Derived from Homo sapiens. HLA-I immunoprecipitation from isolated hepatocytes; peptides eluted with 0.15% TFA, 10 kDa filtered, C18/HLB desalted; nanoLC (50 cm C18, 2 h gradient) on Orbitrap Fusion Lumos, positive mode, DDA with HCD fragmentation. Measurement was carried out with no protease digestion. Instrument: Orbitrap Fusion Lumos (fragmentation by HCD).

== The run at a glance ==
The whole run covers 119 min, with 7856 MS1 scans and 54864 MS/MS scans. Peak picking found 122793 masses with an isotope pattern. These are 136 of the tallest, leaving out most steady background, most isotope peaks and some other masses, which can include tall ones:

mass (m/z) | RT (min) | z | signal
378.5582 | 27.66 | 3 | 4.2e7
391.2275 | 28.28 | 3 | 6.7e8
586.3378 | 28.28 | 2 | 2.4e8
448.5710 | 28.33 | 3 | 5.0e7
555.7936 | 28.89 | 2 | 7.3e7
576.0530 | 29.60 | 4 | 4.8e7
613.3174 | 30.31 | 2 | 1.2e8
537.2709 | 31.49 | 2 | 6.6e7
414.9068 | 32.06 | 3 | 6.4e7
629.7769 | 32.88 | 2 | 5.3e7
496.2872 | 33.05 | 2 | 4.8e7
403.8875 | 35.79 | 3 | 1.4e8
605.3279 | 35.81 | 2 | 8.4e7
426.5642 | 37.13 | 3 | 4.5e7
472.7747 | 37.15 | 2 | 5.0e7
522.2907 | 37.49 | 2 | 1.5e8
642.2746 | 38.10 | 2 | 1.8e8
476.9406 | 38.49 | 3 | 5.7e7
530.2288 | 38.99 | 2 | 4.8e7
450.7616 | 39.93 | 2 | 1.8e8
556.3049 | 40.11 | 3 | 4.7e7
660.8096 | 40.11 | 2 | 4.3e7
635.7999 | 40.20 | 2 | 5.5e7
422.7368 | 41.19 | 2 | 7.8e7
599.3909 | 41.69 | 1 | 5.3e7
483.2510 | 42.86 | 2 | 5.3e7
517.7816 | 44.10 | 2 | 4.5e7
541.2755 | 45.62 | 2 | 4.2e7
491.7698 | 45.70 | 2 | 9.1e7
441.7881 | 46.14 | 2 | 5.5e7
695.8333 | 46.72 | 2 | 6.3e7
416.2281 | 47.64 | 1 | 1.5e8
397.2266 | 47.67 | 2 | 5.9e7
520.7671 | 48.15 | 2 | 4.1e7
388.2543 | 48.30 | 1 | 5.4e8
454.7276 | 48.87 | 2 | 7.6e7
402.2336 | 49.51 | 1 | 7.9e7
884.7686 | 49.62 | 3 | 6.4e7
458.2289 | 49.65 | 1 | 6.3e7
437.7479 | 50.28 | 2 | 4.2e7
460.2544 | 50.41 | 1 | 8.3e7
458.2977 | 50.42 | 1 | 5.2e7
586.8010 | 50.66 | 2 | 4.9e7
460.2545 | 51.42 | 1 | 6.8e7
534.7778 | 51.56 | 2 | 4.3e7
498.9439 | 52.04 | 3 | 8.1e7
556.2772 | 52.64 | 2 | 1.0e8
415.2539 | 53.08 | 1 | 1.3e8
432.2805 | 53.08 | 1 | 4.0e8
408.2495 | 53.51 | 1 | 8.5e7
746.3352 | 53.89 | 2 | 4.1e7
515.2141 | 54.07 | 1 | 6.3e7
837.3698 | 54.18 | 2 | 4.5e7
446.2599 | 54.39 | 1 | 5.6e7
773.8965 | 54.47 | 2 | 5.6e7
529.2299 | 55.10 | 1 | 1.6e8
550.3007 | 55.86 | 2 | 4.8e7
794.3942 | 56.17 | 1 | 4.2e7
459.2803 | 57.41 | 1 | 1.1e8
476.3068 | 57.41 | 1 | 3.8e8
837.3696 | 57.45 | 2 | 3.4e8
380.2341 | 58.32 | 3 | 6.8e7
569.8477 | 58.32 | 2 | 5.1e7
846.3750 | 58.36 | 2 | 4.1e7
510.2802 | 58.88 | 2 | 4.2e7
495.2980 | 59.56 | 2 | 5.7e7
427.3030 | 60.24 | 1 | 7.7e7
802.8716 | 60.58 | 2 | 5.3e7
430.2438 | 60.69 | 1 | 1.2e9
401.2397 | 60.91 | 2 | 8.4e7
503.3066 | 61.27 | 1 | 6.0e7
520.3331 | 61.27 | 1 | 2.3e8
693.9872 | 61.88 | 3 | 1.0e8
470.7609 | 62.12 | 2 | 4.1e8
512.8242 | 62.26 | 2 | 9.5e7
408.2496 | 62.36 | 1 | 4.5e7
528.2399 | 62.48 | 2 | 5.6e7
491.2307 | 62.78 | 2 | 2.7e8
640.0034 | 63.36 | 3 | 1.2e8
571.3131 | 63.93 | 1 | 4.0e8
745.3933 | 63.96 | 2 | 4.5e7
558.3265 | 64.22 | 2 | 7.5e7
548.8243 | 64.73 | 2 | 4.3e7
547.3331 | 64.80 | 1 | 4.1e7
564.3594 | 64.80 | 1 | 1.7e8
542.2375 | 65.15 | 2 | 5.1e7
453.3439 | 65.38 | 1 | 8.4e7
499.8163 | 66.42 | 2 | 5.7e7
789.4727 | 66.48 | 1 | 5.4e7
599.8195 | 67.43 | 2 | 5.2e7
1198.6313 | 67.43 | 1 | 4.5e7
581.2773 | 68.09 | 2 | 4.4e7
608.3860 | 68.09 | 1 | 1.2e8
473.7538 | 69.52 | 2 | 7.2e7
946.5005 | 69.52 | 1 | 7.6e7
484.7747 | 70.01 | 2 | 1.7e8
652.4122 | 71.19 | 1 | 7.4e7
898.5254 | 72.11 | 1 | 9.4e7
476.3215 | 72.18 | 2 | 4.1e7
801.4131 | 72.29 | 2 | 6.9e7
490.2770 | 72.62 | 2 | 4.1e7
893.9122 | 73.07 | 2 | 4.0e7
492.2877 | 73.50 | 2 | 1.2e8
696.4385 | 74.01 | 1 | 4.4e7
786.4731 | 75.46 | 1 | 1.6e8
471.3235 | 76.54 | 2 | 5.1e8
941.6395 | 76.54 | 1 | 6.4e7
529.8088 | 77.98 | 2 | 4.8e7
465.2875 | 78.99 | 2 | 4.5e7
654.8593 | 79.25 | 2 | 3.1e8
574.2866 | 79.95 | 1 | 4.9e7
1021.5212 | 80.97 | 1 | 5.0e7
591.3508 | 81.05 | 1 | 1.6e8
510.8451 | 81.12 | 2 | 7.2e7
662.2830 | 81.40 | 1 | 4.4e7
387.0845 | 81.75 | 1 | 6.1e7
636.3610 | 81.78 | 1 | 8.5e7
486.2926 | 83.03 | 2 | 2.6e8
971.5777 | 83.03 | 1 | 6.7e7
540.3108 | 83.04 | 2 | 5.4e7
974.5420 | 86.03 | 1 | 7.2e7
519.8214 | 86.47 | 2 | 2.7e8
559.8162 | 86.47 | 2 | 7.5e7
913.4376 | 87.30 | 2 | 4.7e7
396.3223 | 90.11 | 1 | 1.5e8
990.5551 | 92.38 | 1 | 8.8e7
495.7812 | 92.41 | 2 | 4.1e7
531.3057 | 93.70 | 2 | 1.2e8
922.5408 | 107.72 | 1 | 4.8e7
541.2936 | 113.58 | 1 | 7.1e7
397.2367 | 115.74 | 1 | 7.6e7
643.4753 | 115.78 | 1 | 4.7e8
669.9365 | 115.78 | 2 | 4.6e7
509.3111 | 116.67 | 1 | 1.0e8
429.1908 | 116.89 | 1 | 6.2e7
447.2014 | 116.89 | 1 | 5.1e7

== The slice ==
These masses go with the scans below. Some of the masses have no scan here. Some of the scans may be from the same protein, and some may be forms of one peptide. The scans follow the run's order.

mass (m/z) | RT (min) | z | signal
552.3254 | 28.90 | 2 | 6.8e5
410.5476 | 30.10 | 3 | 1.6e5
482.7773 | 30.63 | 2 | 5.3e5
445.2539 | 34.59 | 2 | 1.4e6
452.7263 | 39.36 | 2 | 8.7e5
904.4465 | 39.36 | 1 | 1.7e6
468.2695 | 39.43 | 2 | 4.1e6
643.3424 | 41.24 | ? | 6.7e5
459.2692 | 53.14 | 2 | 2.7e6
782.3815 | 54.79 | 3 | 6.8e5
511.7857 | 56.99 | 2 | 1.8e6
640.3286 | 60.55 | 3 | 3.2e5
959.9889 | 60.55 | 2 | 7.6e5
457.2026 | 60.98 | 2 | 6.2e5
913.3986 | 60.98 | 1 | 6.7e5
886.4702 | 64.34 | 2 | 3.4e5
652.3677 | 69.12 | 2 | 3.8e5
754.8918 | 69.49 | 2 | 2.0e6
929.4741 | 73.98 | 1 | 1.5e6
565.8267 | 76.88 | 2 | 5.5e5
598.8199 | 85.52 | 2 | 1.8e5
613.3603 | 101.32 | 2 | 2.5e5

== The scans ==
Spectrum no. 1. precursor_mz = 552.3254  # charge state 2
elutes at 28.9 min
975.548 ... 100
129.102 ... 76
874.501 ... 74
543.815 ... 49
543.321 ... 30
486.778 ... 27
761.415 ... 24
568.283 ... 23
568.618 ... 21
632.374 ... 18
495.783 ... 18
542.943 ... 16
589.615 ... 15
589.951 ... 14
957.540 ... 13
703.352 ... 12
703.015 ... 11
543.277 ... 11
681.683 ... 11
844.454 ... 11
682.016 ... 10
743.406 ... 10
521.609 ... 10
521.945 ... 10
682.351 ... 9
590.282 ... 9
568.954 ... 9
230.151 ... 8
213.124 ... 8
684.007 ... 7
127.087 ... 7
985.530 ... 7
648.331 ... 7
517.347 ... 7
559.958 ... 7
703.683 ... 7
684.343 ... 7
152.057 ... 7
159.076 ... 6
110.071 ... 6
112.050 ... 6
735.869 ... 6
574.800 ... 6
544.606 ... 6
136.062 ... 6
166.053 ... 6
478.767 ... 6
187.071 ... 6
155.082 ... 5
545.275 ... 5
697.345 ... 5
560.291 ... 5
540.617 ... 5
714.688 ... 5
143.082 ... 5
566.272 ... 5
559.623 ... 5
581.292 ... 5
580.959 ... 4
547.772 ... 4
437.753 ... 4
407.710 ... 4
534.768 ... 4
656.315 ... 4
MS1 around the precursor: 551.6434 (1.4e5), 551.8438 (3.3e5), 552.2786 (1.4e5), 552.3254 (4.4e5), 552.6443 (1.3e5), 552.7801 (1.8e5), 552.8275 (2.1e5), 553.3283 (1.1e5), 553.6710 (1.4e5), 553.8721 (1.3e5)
Explained peaks: 517.347 -> y_4, 632.374 -> y_5, 761.415 -> y_6, 874.501 -> y_7, 437.753 -> y_7++, 975.548 -> y_8, 230.151 -> b_2, 743.406 -> b_6, 844.454 -> b_7, 486.778 -> b_8++, 957.540 -> y_8-H2O, 213.124 -> b_2-NH3, 543.321 -> prec-H2O++, 543.815 -> prec-NH3++
Best hit: KTLEDRTKL (confidence 0.99)

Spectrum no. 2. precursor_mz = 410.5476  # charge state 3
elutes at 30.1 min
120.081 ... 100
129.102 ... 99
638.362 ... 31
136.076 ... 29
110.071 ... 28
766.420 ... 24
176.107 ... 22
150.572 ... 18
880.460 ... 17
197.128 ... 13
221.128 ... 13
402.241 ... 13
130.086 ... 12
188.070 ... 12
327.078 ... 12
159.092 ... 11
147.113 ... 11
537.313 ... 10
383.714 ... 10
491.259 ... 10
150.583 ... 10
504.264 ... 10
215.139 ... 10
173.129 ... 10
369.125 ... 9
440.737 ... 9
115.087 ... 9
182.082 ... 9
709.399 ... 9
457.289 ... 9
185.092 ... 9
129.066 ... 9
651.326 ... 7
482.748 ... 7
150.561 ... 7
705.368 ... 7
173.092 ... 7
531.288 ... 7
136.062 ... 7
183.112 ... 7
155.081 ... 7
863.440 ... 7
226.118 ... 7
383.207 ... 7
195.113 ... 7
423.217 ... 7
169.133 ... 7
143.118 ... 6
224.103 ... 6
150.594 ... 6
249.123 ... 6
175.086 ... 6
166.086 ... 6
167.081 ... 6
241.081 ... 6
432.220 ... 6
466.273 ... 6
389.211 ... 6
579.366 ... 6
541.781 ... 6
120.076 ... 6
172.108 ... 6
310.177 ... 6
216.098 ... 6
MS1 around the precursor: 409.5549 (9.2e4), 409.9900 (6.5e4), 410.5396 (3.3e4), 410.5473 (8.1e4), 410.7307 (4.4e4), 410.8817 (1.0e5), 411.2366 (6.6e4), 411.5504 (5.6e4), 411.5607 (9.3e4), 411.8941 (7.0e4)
Explained peaks: 182.082 -> y_1, 310.177 -> y_2, 466.273 -> y_3, 537.313 -> y_4, 638.362 -> y_5, 709.399 -> y_6, 766.420 -> y_7, 383.714 -> y_7++, 880.460 -> y_8, 440.737 -> y_8++, 491.259 -> y_9++, 541.781 -> y_10++, 249.123 -> b_2, 863.440 -> y_8-NH3, 432.220 -> y_8-NH3++, 482.748 -> y_9-NH3++, 221.128 -> a_2, 457.289 -> int TARK, 120.081 -> imm(F), 136.076 -> imm(Y)
Best hit: FTTNGATARKY (confidence 0.99)

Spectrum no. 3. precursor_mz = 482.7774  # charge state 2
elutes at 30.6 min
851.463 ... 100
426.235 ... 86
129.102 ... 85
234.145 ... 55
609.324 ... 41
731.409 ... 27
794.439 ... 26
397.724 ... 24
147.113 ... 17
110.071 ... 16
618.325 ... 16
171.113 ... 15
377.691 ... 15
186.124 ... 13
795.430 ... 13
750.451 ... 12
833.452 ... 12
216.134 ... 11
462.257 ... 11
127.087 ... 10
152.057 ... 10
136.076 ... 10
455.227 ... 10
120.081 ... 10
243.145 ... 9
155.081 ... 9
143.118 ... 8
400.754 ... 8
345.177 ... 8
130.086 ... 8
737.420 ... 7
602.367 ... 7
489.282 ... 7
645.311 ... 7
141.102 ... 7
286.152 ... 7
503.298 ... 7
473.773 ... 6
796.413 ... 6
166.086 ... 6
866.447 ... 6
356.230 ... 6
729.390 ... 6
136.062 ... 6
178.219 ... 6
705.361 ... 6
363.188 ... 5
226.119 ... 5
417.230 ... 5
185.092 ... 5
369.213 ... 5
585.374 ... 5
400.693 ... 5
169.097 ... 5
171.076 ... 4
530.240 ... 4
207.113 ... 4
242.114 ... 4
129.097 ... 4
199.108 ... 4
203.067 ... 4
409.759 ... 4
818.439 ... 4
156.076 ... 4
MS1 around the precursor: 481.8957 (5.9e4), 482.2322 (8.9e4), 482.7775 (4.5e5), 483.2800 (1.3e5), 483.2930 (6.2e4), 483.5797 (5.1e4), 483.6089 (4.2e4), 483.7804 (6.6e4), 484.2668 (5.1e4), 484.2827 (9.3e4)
Explained peaks: 147.113 -> y_1, 234.145 -> y_2, 363.188 -> y_3, 462.257 -> y_4, 609.324 -> y_5, 737.420 -> y_6, 369.213 -> y_6++, 794.439 -> y_7, 397.724 -> y_7++, 851.463 -> y_8, 426.235 -> y_8++, 171.113 -> b_2, 356.230 -> b_4, 503.298 -> b_5, 602.367 -> b_6, 731.409 -> b_7, 818.439 -> b_8, 129.102 -> y_1-H2O, 130.086 -> y_1-NH3, 216.134 -> y_2-H2O, 345.177 -> y_3-H2O, 833.452 -> y_8-H2O, 417.230 -> y_8-H2O++, 243.145 -> b_5-H2O++, 143.118 -> a_2, 473.773 -> prec-H2O++, 186.124 -> int GK, 120.081 -> imm(F)
Best hit: IGGKFVESK (confidence 0.99)

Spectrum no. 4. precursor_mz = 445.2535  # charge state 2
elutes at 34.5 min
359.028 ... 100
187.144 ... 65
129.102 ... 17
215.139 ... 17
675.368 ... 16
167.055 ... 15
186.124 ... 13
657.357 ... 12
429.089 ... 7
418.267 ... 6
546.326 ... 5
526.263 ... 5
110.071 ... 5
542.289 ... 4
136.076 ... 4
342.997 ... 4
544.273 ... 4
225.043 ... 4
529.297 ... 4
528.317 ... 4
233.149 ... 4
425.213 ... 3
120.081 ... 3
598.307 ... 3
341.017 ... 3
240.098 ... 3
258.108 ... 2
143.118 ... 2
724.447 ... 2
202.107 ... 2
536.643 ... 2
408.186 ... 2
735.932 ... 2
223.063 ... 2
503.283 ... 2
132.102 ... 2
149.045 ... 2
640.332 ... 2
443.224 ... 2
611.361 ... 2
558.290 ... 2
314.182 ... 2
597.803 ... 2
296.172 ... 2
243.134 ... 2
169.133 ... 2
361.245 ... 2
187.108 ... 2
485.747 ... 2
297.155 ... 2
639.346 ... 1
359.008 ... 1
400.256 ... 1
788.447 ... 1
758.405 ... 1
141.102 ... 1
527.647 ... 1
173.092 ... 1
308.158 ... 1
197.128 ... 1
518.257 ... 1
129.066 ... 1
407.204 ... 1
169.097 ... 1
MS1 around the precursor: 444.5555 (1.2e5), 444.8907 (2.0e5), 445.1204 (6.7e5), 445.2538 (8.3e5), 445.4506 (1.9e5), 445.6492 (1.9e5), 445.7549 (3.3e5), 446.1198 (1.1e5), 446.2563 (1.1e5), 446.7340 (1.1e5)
Explained peaks: 132.102 -> y_1, 233.149 -> y_2, 361.245 -> y_3, 418.267 -> y_4, 546.326 -> y_5, 675.368 -> y_6, 788.447 -> y_7, 215.139 -> b_2, 657.357 -> b_6, 758.405 -> b_7, 400.256 -> y_4-H2O, 528.317 -> y_5-H2O, 529.297 -> y_5-NH3, 197.128 -> b_2-H2O, 639.346 -> b_6-H2O, 640.332 -> b_6-NH3, 187.144 -> a_2, 314.182 -> int QGK, 443.224 -> int EQGK
Best hit: TLEQGKTL (confidence 0.99)

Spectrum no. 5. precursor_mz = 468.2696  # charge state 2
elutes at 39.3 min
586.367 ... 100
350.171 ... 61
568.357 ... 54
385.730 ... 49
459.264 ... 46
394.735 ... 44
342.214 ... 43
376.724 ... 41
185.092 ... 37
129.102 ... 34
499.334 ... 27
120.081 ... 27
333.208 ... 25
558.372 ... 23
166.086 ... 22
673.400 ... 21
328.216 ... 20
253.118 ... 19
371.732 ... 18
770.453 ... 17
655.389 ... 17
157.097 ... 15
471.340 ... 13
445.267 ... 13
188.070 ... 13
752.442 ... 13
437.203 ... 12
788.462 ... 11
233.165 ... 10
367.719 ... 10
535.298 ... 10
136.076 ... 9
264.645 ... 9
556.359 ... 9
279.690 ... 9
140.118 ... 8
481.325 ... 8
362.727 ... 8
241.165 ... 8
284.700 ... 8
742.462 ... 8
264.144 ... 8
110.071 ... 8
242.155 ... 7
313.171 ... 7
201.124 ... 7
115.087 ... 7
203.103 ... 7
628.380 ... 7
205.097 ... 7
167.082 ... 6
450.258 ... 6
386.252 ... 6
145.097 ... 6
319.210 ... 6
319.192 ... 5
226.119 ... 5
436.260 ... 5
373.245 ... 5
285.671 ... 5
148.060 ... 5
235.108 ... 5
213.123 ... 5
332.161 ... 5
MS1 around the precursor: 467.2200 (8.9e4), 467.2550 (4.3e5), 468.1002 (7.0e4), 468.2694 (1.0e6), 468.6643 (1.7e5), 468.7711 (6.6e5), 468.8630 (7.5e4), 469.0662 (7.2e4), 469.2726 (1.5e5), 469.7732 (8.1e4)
Explained peaks: 166.086 -> y_1, 253.118 -> y_2, 350.171 -> y_3, 437.203 -> y_4, 386.252 -> b_3, 499.334 -> b_4, 586.367 -> b_5, 342.214 -> b_6++, 770.453 -> b_7, 385.730 -> b_7++, 235.108 -> y_2-H2O, 332.161 -> y_3-H2O, 481.325 -> b_4-H2O, 241.165 -> b_4-H2O++, 568.357 -> b_5-H2O, 333.208 -> b_6-H2O++, 752.442 -> b_7-H2O, 376.724 -> b_7-H2O++, 471.340 -> a_4, 558.372 -> a_5, 742.462 -> a_7, 459.264 -> prec-H2O++, 157.097 -> int SP-CO, 167.082 -> int SP-H2O, 185.092 -> int SP, 201.124 -> int LS, 120.081 -> imm(F)
Best hit: RTKLSPSF (confidence 0.99)

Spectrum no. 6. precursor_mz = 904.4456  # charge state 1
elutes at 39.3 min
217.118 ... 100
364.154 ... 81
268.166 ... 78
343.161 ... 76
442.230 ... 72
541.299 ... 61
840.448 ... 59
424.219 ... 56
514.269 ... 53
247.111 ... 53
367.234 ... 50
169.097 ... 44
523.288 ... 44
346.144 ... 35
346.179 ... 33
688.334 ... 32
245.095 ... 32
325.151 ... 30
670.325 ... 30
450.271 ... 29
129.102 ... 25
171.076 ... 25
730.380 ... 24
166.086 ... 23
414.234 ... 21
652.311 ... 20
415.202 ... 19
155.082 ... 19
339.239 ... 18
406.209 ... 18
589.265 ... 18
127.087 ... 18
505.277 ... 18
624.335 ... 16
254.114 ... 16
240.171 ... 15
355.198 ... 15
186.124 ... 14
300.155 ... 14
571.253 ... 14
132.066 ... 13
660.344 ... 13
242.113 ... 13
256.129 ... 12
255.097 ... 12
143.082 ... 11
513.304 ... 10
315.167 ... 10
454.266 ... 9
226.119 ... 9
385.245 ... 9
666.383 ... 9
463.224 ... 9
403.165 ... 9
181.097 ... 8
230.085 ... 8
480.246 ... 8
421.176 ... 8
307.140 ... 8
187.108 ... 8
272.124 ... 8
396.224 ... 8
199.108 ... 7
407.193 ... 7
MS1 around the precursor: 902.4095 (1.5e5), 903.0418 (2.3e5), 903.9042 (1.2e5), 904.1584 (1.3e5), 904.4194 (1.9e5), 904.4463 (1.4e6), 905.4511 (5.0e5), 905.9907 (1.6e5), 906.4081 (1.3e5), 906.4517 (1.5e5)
Explained peaks: 217.118 -> y_2, 364.154 -> y_3, 463.224 -> y_4, 730.380 -> y_7, 272.124 -> b_3, 343.161 -> b_4, 442.230 -> b_5, 541.299 -> b_6, 688.334 -> b_7, 199.108 -> y_2-H2O, 300.155 -> y_3-CH4SO, 346.144 -> y_3-H2O, 666.383 -> y_7-CH4SO, 325.151 -> b_4-H2O, 424.219 -> b_5-H2O, 523.288 -> b_6-H2O, 624.335 -> b_7-CH4SO, 670.325 -> b_7-H2O, 315.167 -> a_4, 414.234 -> a_5, 513.304 -> a_6, 840.448 -> prec-CH4SO, 256.129 -> int SPA, 268.166 -> int PAV, 346.179 -> int VVM(ox), 355.198 -> int SPAV, 367.234 -> int PAVV, 514.269 -> int PAVVM(ox)
Best hit: SSPAVVM(ox)PT (confidence 0.99)

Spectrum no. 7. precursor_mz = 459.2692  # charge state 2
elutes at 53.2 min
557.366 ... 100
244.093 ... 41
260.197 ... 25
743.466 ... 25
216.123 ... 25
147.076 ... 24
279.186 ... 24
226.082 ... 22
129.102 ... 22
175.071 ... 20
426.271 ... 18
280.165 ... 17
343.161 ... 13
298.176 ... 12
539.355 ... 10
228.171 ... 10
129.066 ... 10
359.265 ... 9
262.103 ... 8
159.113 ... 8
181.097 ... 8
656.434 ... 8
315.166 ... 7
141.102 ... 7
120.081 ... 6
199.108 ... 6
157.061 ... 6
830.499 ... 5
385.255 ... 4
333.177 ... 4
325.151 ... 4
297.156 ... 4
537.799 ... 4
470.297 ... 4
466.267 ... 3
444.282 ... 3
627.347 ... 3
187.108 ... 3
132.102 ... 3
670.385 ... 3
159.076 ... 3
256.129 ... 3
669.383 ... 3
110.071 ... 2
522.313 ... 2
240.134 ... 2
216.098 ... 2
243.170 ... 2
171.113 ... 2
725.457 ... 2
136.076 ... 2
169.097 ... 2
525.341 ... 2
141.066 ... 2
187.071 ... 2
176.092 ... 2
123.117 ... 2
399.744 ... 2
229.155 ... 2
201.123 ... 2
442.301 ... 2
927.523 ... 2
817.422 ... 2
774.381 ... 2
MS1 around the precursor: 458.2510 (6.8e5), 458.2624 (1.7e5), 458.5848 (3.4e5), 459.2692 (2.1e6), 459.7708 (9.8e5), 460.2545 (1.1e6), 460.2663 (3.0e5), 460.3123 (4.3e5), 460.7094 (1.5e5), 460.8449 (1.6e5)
Explained peaks: 132.102 -> y_1, 260.197 -> y_2, 359.265 -> y_3, 557.366 -> y_5, 279.186 -> y_5++, 656.434 -> y_6, 743.466 -> y_7, 830.499 -> y_8, 175.071 -> b_2, 262.103 -> b_3, 243.170 -> y_2-NH3, 442.301 -> y_4-H2O, 539.355 -> y_5-H2O, 725.457 -> y_7-H2O, 157.061 -> b_2-H2O, 244.093 -> b_3-H2O, 343.161 -> b_4-H2O, 147.076 -> a_2, 159.113 -> int SV-CO, 169.097 -> int SV-H2O, 171.113 -> int PT-CO, 181.097 -> int PT-H2O, 187.108 -> int SV, 199.108 -> int PT, 201.123 -> int TV, 228.171 -> int VK, 280.165 -> int VPT-H2O, 298.176 -> int VPT, 426.271 -> int PTVK
Best hit: SSSVPTVKL (confidence 0.99)

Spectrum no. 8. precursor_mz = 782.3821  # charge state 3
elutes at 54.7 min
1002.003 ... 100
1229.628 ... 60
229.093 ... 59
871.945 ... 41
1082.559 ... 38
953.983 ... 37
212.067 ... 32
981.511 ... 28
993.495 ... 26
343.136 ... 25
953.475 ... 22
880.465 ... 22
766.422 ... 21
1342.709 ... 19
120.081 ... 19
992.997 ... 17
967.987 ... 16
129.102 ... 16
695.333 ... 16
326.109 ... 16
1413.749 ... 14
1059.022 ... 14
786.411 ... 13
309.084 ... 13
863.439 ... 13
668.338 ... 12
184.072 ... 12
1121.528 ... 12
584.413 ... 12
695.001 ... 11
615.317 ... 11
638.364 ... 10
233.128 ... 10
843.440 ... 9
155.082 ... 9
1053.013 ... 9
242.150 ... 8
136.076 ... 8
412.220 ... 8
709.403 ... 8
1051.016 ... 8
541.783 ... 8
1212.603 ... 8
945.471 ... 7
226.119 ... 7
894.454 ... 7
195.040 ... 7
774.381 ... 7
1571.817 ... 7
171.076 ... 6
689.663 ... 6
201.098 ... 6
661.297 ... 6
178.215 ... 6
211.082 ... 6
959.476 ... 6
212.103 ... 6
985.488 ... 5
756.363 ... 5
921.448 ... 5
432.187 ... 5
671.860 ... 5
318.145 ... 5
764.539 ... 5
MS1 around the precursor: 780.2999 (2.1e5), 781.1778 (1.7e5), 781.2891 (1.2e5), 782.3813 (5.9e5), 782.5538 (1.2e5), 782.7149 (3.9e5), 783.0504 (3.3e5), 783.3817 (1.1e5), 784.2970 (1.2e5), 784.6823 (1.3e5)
Compared with scan 2, this peptide measures about 1115.50 Da heavier. The peaks in common include scan 2's y_5, y_6, y_7, y_8 and y_10++.
Explained peaks: 638.364 -> y_5, 709.403 -> y_6, 766.422 -> y_7, 880.465 -> y_8, 981.511 -> y_9, 1082.559 -> y_10, 541.783 -> y_10++, 1229.628 -> y_11, 615.317 -> y_11++, 1342.709 -> y_12, 671.860 -> y_12++, 1413.749 -> y_13, 1571.817 -> y_15, 786.411 -> y_15++, 843.440 -> y_16++, 871.945 -> y_17++, 953.475 -> y_18++, 1002.003 -> y_19++, 668.338 -> y_19+++, 1059.022 -> y_20++, 229.093 -> b_2, 343.136 -> b_3, 863.439 -> y_8-NH3, 1212.603 -> y_11-NH3, 992.997 -> y_19-H2O++, 993.495 -> y_19-NH3++, 211.082 -> b_2-H2O, 212.067 -> b_2-NH3, 326.109 -> b_3-NH3, 201.098 -> a_2, 212.103 -> int NP, 318.145 -> int PYG, 432.187 -> int NPYG, 120.081 -> imm(F), 136.076 -> imm(Y), 953.983 -> y_18++ 13C
Best hit: NNNPYGNGTAIFTTNGATARKY (confidence 0.99)

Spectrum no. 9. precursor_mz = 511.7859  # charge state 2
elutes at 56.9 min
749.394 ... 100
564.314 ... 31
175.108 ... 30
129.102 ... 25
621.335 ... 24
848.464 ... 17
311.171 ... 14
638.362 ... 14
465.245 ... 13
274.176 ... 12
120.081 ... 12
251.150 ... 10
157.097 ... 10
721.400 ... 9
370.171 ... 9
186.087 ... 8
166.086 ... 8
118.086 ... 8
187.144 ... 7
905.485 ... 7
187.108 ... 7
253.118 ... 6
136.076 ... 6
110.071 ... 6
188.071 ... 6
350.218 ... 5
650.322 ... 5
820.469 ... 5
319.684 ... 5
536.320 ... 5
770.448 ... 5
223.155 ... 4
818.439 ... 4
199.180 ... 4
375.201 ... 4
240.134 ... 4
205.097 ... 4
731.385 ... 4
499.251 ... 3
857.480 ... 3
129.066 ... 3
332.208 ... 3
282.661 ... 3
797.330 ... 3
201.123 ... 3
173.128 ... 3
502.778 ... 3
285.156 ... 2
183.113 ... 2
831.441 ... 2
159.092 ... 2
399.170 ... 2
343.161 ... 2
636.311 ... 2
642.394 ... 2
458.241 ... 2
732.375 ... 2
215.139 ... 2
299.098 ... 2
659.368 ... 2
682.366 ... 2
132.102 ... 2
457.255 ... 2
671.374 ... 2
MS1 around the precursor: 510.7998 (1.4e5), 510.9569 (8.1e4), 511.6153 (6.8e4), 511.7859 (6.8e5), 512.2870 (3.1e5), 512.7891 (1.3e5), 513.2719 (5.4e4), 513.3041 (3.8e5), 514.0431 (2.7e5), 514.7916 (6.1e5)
Explained peaks: 118.086 -> y_1, 175.108 -> y_2, 274.176 -> y_3, 251.150 -> b_2, 350.218 -> b_3, 465.245 -> b_4, 564.314 -> b_5, 282.661 -> b_5++, 621.335 -> b_6, 311.171 -> b_6++, 749.394 -> b_7, 375.201 -> b_7++, 848.464 -> b_8, 905.485 -> b_9, 157.097 -> y_2-H2O, 332.208 -> b_3-H2O, 731.385 -> b_7-H2O, 831.441 -> b_8-NH3, 223.155 -> a_2, 536.320 -> a_5, 721.400 -> a_7, 820.469 -> a_8, 502.778 -> prec-H2O++, 186.087 -> int GQ, 285.156 -> int VGQ, 110.071 -> imm(H)
Best hit: HLVDVGQVGV (confidence 0.99)

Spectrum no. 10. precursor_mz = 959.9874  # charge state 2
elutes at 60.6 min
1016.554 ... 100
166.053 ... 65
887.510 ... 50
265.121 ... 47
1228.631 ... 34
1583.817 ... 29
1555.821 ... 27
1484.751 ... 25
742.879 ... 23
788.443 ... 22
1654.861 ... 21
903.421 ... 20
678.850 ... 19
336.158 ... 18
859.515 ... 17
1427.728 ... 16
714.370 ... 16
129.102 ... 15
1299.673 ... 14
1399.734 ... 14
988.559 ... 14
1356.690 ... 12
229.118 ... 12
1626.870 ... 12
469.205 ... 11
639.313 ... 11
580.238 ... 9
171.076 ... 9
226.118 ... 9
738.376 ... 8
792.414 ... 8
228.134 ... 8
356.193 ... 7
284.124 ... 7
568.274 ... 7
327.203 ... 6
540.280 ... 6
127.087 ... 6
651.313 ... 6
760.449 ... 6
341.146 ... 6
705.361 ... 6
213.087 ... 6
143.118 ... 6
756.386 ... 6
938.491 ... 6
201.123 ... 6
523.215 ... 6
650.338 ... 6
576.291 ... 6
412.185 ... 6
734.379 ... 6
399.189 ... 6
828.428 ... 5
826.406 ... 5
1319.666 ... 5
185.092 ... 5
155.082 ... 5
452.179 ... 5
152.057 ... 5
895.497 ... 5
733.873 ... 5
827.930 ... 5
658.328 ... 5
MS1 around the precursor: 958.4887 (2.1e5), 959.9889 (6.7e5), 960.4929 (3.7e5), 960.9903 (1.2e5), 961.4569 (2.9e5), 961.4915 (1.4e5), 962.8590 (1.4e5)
Explained peaks: 166.053 -> y_1, 265.121 -> y_2, 336.158 -> y_3, 903.421 -> y_10, 576.291 -> b_5, 788.443 -> b_7, 887.510 -> b_8, 1016.554 -> b_9, 1228.631 -> b_11, 1299.673 -> b_12, 650.338 -> b_12++, 1356.690 -> b_13, 678.850 -> b_13++, 1427.728 -> b_14, 714.370 -> b_14++, 1484.751 -> b_15, 742.879 -> b_15++, 1583.817 -> b_16, 792.414 -> b_16++, 1654.861 -> b_17, 827.930 -> b_17++, 201.123 -> y_2-CH4SO, 658.328 -> b_6-NH3, 705.361 -> b_14-H2O++, 733.873 -> b_15-H2O++, 760.449 -> a_7, 859.515 -> a_8, 988.559 -> a_9, 1399.734 -> a_14, 1555.821 -> a_16, 1626.870 -> a_17, 185.092 -> int PD-CO, 213.087 -> int PD, 228.134 -> int AGV, 229.118 -> int VE, 284.124 -> int PDA, 327.203 -> int GVAV, 341.146 -> int PDAG, 412.185 -> int PDAGA, 469.205 -> int PDAGAG, 734.379 -> b_15-H2O++ 13C, 828.428 -> b_17++ 13C
Best hit: FGSQRVLVEPDAGAGVAVM(ox) (confidence 0.99)

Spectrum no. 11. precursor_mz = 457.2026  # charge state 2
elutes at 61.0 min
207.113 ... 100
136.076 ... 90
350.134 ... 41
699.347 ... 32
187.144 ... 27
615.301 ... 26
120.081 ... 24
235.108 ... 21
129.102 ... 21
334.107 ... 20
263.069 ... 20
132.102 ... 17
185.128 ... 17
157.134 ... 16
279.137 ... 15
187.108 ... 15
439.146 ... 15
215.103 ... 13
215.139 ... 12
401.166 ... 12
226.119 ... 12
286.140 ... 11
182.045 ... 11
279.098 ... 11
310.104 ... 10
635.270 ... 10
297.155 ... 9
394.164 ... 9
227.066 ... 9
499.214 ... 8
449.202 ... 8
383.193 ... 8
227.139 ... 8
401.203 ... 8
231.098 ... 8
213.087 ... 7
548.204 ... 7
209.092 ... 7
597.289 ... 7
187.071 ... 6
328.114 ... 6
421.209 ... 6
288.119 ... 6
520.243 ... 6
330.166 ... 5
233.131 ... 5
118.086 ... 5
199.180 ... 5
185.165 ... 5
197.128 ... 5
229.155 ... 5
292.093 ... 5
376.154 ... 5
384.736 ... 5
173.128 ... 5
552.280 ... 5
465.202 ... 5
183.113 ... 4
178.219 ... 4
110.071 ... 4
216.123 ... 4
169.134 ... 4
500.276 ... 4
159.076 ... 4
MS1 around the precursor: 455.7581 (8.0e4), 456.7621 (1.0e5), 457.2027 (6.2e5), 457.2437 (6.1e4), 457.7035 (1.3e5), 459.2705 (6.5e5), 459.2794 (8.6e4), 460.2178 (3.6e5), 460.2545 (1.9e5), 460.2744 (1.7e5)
Explained peaks: 132.102 -> y_1, 279.137 -> y_2, 394.164 -> y_3, 465.202 -> y_4, 235.108 -> b_2, 350.134 -> b_3, 449.202 -> b_4, 520.243 -> b_5, 635.270 -> b_6, 215.139 -> y_2-CH4SO, 330.166 -> y_3-CH4SO, 376.154 -> y_3-H2O, 401.203 -> y_4-CH4SO, 615.301 -> y_6-CH4SO, 207.113 -> a_2, 421.209 -> a_4, 286.140 -> int DVA, 334.107 -> int ADM(ox), 401.166 -> int DVAD, 136.076 -> imm(Y)
Best hit: AYDVADM(ox)L (confidence 0.99)

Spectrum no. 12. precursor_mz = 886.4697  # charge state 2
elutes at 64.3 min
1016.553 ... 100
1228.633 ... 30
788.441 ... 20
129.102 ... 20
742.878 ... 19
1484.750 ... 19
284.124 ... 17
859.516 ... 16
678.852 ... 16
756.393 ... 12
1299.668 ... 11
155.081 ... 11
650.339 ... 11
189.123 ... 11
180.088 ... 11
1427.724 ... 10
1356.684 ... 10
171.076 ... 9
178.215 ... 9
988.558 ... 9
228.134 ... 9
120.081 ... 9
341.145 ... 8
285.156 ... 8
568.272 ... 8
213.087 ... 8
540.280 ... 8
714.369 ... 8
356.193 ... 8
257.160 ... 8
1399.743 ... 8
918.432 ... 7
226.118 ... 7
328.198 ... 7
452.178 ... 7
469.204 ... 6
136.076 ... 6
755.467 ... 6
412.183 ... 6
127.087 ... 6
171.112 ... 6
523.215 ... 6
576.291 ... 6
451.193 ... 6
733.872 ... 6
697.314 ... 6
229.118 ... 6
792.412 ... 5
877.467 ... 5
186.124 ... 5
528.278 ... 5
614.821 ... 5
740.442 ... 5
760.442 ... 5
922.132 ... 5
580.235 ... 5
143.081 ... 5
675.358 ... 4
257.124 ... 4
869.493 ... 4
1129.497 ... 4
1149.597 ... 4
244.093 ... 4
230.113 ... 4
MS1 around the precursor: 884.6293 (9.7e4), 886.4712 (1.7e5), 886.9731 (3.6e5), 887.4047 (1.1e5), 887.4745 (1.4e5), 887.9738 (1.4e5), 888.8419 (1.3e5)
Against scan 10, the neutral mass is about 147.04 Da lighter. Shared peaks include scan 10's b_12++, b_13, b_13++, b_14, b_14++, b_15, b_15++ and b_16++. Moved by the same mass: that scan's y_3 to 189.123 (y_2 here), y_10 to 756.393 (y_9 here).
Explained peaks: 189.123 -> y_2, 756.393 -> y_9, 576.291 -> b_5, 675.358 -> b_6, 788.441 -> b_7, 1016.553 -> b_9, 1228.633 -> b_11, 614.821 -> b_11++, 1299.668 -> b_12, 650.339 -> b_12++, 1356.684 -> b_13, 678.852 -> b_13++, 1427.724 -> b_14, 714.369 -> b_14++, 1484.750 -> b_15, 742.878 -> b_15++, 792.412 -> b_16++, 171.112 -> y_2-H2O, 869.493 -> b_8-H2O, 733.872 -> b_15-H2O++, 760.442 -> a_7, 988.558 -> a_9, 1399.743 -> a_14, 877.467 -> prec-H2O++, 213.087 -> int PD, 228.134 -> int AGV, 229.118 -> int VE, 244.093 -> int DAG, 257.124 -> int AGAG, 284.124 -> int PDA, 285.156 -> int GAGV, 341.145 -> int PDAG, 412.183 -> int PDAGA, 469.204 -> int PDAGAG, 120.081 -> imm(F)
Best hit: FGSQRVLVEPDAGAGVAV (confidence 0.99)

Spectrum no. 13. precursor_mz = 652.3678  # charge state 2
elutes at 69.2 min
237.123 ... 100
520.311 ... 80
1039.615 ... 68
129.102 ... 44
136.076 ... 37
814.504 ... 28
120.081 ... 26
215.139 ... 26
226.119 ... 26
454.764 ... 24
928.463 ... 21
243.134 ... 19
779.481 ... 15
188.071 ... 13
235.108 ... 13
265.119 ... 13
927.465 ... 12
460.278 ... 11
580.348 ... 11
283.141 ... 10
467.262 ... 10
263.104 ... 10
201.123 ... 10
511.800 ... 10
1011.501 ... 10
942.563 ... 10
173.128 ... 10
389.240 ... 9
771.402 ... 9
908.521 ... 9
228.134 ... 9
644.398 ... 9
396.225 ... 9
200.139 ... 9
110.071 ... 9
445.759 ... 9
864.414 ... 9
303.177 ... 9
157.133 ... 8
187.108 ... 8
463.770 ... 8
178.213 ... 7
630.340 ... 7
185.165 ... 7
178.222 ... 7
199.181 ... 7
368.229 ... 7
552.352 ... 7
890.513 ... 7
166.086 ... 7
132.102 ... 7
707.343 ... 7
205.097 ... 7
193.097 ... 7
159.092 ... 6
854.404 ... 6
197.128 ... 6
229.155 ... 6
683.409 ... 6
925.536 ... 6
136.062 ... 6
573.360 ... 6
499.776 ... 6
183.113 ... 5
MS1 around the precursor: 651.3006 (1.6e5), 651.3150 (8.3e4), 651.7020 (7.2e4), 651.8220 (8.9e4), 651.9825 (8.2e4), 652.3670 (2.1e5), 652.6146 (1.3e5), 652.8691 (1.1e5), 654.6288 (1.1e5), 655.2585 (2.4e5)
Explained peaks: 132.102 -> y_1, 389.240 -> y_3, 460.278 -> y_4, 573.360 -> y_5, 644.398 -> y_6, 814.504 -> y_8, 942.563 -> y_9, 1039.615 -> y_10, 520.311 -> y_10++, 265.119 -> b_2, 243.134 -> y_2-H2O, 925.536 -> y_9-NH3, 511.800 -> y_10-NH3++, 237.123 -> a_2, 200.139 -> int AK, 226.119 -> int PQ, 283.141 -> int PQG, 396.225 -> int PQGL, 467.262 -> int PQGLA, 580.348 -> int PQGLAL, 136.076 -> imm(Y)
Best hit: TYPQGLALAKEI (confidence 0.99)

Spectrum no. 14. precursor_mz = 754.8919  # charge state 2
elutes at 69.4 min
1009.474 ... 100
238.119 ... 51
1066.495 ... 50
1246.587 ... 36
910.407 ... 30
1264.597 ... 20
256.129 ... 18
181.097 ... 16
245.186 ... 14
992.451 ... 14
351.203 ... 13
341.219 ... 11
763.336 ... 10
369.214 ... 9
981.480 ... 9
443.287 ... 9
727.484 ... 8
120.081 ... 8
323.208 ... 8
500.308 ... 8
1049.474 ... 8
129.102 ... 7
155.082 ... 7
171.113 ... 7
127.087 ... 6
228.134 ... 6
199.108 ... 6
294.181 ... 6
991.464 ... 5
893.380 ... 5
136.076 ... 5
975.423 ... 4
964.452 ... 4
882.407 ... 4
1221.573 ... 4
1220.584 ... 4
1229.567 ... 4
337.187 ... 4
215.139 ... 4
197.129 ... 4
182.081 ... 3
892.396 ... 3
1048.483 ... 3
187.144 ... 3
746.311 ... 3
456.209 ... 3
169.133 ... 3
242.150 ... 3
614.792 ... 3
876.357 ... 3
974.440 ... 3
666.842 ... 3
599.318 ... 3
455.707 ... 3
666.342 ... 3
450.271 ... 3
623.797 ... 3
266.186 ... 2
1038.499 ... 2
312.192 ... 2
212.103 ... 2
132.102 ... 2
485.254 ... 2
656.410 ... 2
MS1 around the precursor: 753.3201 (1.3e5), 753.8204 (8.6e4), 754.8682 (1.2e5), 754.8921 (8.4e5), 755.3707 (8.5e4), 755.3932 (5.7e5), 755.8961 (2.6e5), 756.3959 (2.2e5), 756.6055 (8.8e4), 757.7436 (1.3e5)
Explained peaks: 132.102 -> y_1, 245.186 -> y_2, 443.287 -> y_4, 500.308 -> y_5, 763.336 -> b_7, 910.407 -> b_8, 455.707 -> b_8++, 1009.474 -> b_9, 1066.495 -> b_10, 1264.597 -> b_12, 746.311 -> b_7-NH3, 892.396 -> b_8-H2O, 893.380 -> b_8-NH3, 991.464 -> b_9-H2O, 992.451 -> b_9-NH3, 1048.483 -> b_10-H2O, 1049.474 -> b_10-NH3, 1246.587 -> b_12-H2O, 623.797 -> b_12-H2O++, 882.407 -> a_8, 981.480 -> a_9, 1038.499 -> a_10, 127.087 -> int GP-CO, 155.082 -> int GP, 171.113 -> int PT-CO, 181.097 -> int PT-H2O, 187.144 -> int TI-CO, 197.129 -> int TI-H2O, 199.108 -> int PT, 215.139 -> int TI, 238.119 -> int GPT-H2O, 256.129 -> int GPT, 294.181 -> int PTI-H2O, 312.192 -> int PTI, 369.214 -> int GPTI, 120.081 -> imm(F), 136.076 -> imm(Y), 456.209 -> b_8++ 13C
Best hit: KGYENGNFVGPTII (confidence 0.90)

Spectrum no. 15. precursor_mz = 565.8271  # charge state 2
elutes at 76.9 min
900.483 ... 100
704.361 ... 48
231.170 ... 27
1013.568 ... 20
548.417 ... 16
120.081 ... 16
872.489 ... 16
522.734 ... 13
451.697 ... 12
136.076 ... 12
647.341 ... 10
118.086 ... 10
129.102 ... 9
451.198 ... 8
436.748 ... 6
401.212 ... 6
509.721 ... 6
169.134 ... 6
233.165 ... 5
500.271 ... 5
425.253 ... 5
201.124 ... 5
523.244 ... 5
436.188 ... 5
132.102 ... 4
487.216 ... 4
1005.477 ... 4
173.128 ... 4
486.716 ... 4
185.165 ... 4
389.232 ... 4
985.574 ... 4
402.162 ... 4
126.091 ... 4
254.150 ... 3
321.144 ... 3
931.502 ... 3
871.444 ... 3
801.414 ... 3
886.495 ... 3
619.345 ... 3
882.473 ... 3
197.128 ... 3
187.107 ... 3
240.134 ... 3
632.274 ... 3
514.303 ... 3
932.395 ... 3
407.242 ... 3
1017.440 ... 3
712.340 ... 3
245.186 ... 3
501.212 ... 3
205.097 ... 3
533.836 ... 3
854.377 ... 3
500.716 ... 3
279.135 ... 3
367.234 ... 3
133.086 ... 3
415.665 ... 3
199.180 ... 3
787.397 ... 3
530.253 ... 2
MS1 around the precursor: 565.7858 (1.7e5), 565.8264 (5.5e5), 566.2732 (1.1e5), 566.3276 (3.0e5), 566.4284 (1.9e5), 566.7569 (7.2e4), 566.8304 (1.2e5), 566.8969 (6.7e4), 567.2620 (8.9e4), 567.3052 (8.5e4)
Explained peaks: 118.086 -> y_1, 231.170 -> y_2, 500.271 -> b_4, 647.341 -> b_5, 704.361 -> b_6, 801.414 -> b_7, 401.212 -> b_7++, 900.483 -> b_8, 1013.568 -> b_9, 240.134 -> b_2-H2O, 882.473 -> b_8-H2O, 619.345 -> a_5, 872.489 -> a_8, 985.574 -> a_9, 169.134 -> int PV-CO, 197.128 -> int PV, 205.097 -> int FG, 254.150 -> int GPV, 367.234 -> int GPVL, 120.081 -> imm(F)
Best hit: KEEIFGPVLV (confidence 0.99)

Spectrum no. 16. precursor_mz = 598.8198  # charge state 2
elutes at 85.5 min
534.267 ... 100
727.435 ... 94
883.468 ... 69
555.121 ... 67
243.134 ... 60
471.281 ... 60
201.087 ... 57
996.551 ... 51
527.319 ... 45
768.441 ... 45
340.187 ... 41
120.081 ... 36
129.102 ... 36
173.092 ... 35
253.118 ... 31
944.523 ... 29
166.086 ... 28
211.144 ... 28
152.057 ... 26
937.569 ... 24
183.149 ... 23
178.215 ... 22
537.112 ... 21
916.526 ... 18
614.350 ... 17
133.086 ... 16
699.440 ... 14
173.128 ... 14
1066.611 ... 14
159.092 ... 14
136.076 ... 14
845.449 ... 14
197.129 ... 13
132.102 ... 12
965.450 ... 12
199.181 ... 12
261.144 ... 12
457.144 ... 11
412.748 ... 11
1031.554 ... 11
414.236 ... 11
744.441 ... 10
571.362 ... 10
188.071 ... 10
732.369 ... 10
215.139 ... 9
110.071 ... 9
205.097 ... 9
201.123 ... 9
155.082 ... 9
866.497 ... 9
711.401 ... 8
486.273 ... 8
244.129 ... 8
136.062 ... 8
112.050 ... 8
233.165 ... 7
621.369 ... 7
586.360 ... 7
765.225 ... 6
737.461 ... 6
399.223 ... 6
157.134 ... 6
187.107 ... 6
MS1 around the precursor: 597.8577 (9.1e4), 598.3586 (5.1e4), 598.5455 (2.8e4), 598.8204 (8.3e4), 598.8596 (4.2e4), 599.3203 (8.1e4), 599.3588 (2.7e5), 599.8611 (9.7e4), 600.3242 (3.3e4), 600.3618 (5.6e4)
Explained peaks: 166.086 -> y_1, 253.118 -> y_2, 621.369 -> y_5, 768.441 -> y_6, 883.468 -> y_7, 996.551 -> y_8, 201.087 -> b_2, 732.369 -> b_6, 845.449 -> b_7, 944.523 -> b_8, 1031.554 -> b_9, 173.092 -> a_2, 916.526 -> a_8, 120.081 -> imm(F)
Best hit: AEIDFRLVSF (confidence 0.99)

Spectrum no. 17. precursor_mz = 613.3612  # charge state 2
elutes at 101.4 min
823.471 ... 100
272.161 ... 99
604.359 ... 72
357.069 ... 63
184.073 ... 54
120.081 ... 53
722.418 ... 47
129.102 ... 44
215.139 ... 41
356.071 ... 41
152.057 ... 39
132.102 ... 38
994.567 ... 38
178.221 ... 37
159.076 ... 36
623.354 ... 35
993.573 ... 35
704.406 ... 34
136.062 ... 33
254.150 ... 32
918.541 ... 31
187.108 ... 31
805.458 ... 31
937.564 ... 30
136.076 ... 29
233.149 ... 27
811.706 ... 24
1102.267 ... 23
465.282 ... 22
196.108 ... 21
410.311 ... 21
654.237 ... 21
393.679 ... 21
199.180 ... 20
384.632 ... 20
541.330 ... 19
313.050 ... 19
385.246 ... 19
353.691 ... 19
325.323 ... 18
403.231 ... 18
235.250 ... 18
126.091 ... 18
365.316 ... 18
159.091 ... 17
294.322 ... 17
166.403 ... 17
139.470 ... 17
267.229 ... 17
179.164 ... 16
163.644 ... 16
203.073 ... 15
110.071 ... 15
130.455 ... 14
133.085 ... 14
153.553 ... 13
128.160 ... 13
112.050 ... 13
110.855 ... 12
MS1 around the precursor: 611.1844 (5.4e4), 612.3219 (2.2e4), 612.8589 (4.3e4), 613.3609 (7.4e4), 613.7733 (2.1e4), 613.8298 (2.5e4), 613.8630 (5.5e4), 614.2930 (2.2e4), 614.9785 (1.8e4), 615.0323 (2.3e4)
Explained peaks: none
Best hit: unidentified

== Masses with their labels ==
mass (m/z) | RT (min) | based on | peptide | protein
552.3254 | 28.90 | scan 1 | KTLEDRTKL | KDR
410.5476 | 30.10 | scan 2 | FTTNGATARKY | ALDH6A1
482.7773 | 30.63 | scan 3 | IGGKFVESK | ALDH6A1
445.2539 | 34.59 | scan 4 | TLEQGKTL | ALDH6A1
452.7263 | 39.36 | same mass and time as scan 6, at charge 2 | SSPAVVM(ox)PT | ALDH6A1
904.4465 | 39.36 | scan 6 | SSPAVVM(ox)PT | ALDH6A1
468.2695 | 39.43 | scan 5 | RTKLSPSF | KDR
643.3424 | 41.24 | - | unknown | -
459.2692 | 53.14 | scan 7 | SSSVPTVKL | ALDH6A1
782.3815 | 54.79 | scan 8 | NNNPYGNGTAIFTTNGATARKY | ALDH6A1
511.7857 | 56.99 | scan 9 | HLVDVGQVGV | ALDH6A1
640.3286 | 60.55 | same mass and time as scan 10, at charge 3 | FGSQRVLVEPDAGAGVAVM(ox) | ECI1
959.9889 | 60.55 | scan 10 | FGSQRVLVEPDAGAGVAVM(ox) | ECI1
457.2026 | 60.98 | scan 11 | AYDVADM(ox)L | DLC1
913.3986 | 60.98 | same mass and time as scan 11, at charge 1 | AYDVADM(ox)L | DLC1
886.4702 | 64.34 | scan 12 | FGSQRVLVEPDAGAGVAV | ECI1
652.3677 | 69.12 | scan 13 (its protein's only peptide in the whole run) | TYPQGLALAKEI | RAC2 (rests on one peptide)
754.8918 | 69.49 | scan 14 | KGYENGNFVGPTII | ALDH6A1
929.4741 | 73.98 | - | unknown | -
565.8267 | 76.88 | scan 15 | KEEIFGPVLV | ALDH6A1
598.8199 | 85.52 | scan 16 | AEIDFRLVSF | HTT
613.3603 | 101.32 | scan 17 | unknown | -

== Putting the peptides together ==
- Scans 1 and 5: 2 peptides of Vascular endothelial growth factor receptor 2 (KDR, P35968). These scans cover residues 1270-1282 of its 1356 residues.
- Scans 2, 3, 4, 6, 7, 8, 9, 14 and 15: 9 peptides of Methylmalonate-semialdehyde/malonate-semialdehyde dehydrogenase [acylating], mitochondrial (ALDH6A1, Q02252). These scans cover residues 34-42, 44-52, 124-131, 391-404, 415-424, 439-460, 462-471 and 524-532 of its 535 residues.
- Scans 10 and 12: 2 peptides of Enoyl-CoA delta isomerase 1, mitochondrial (ECI1, P42126). These scans cover residues 42-60 of its 302 residues.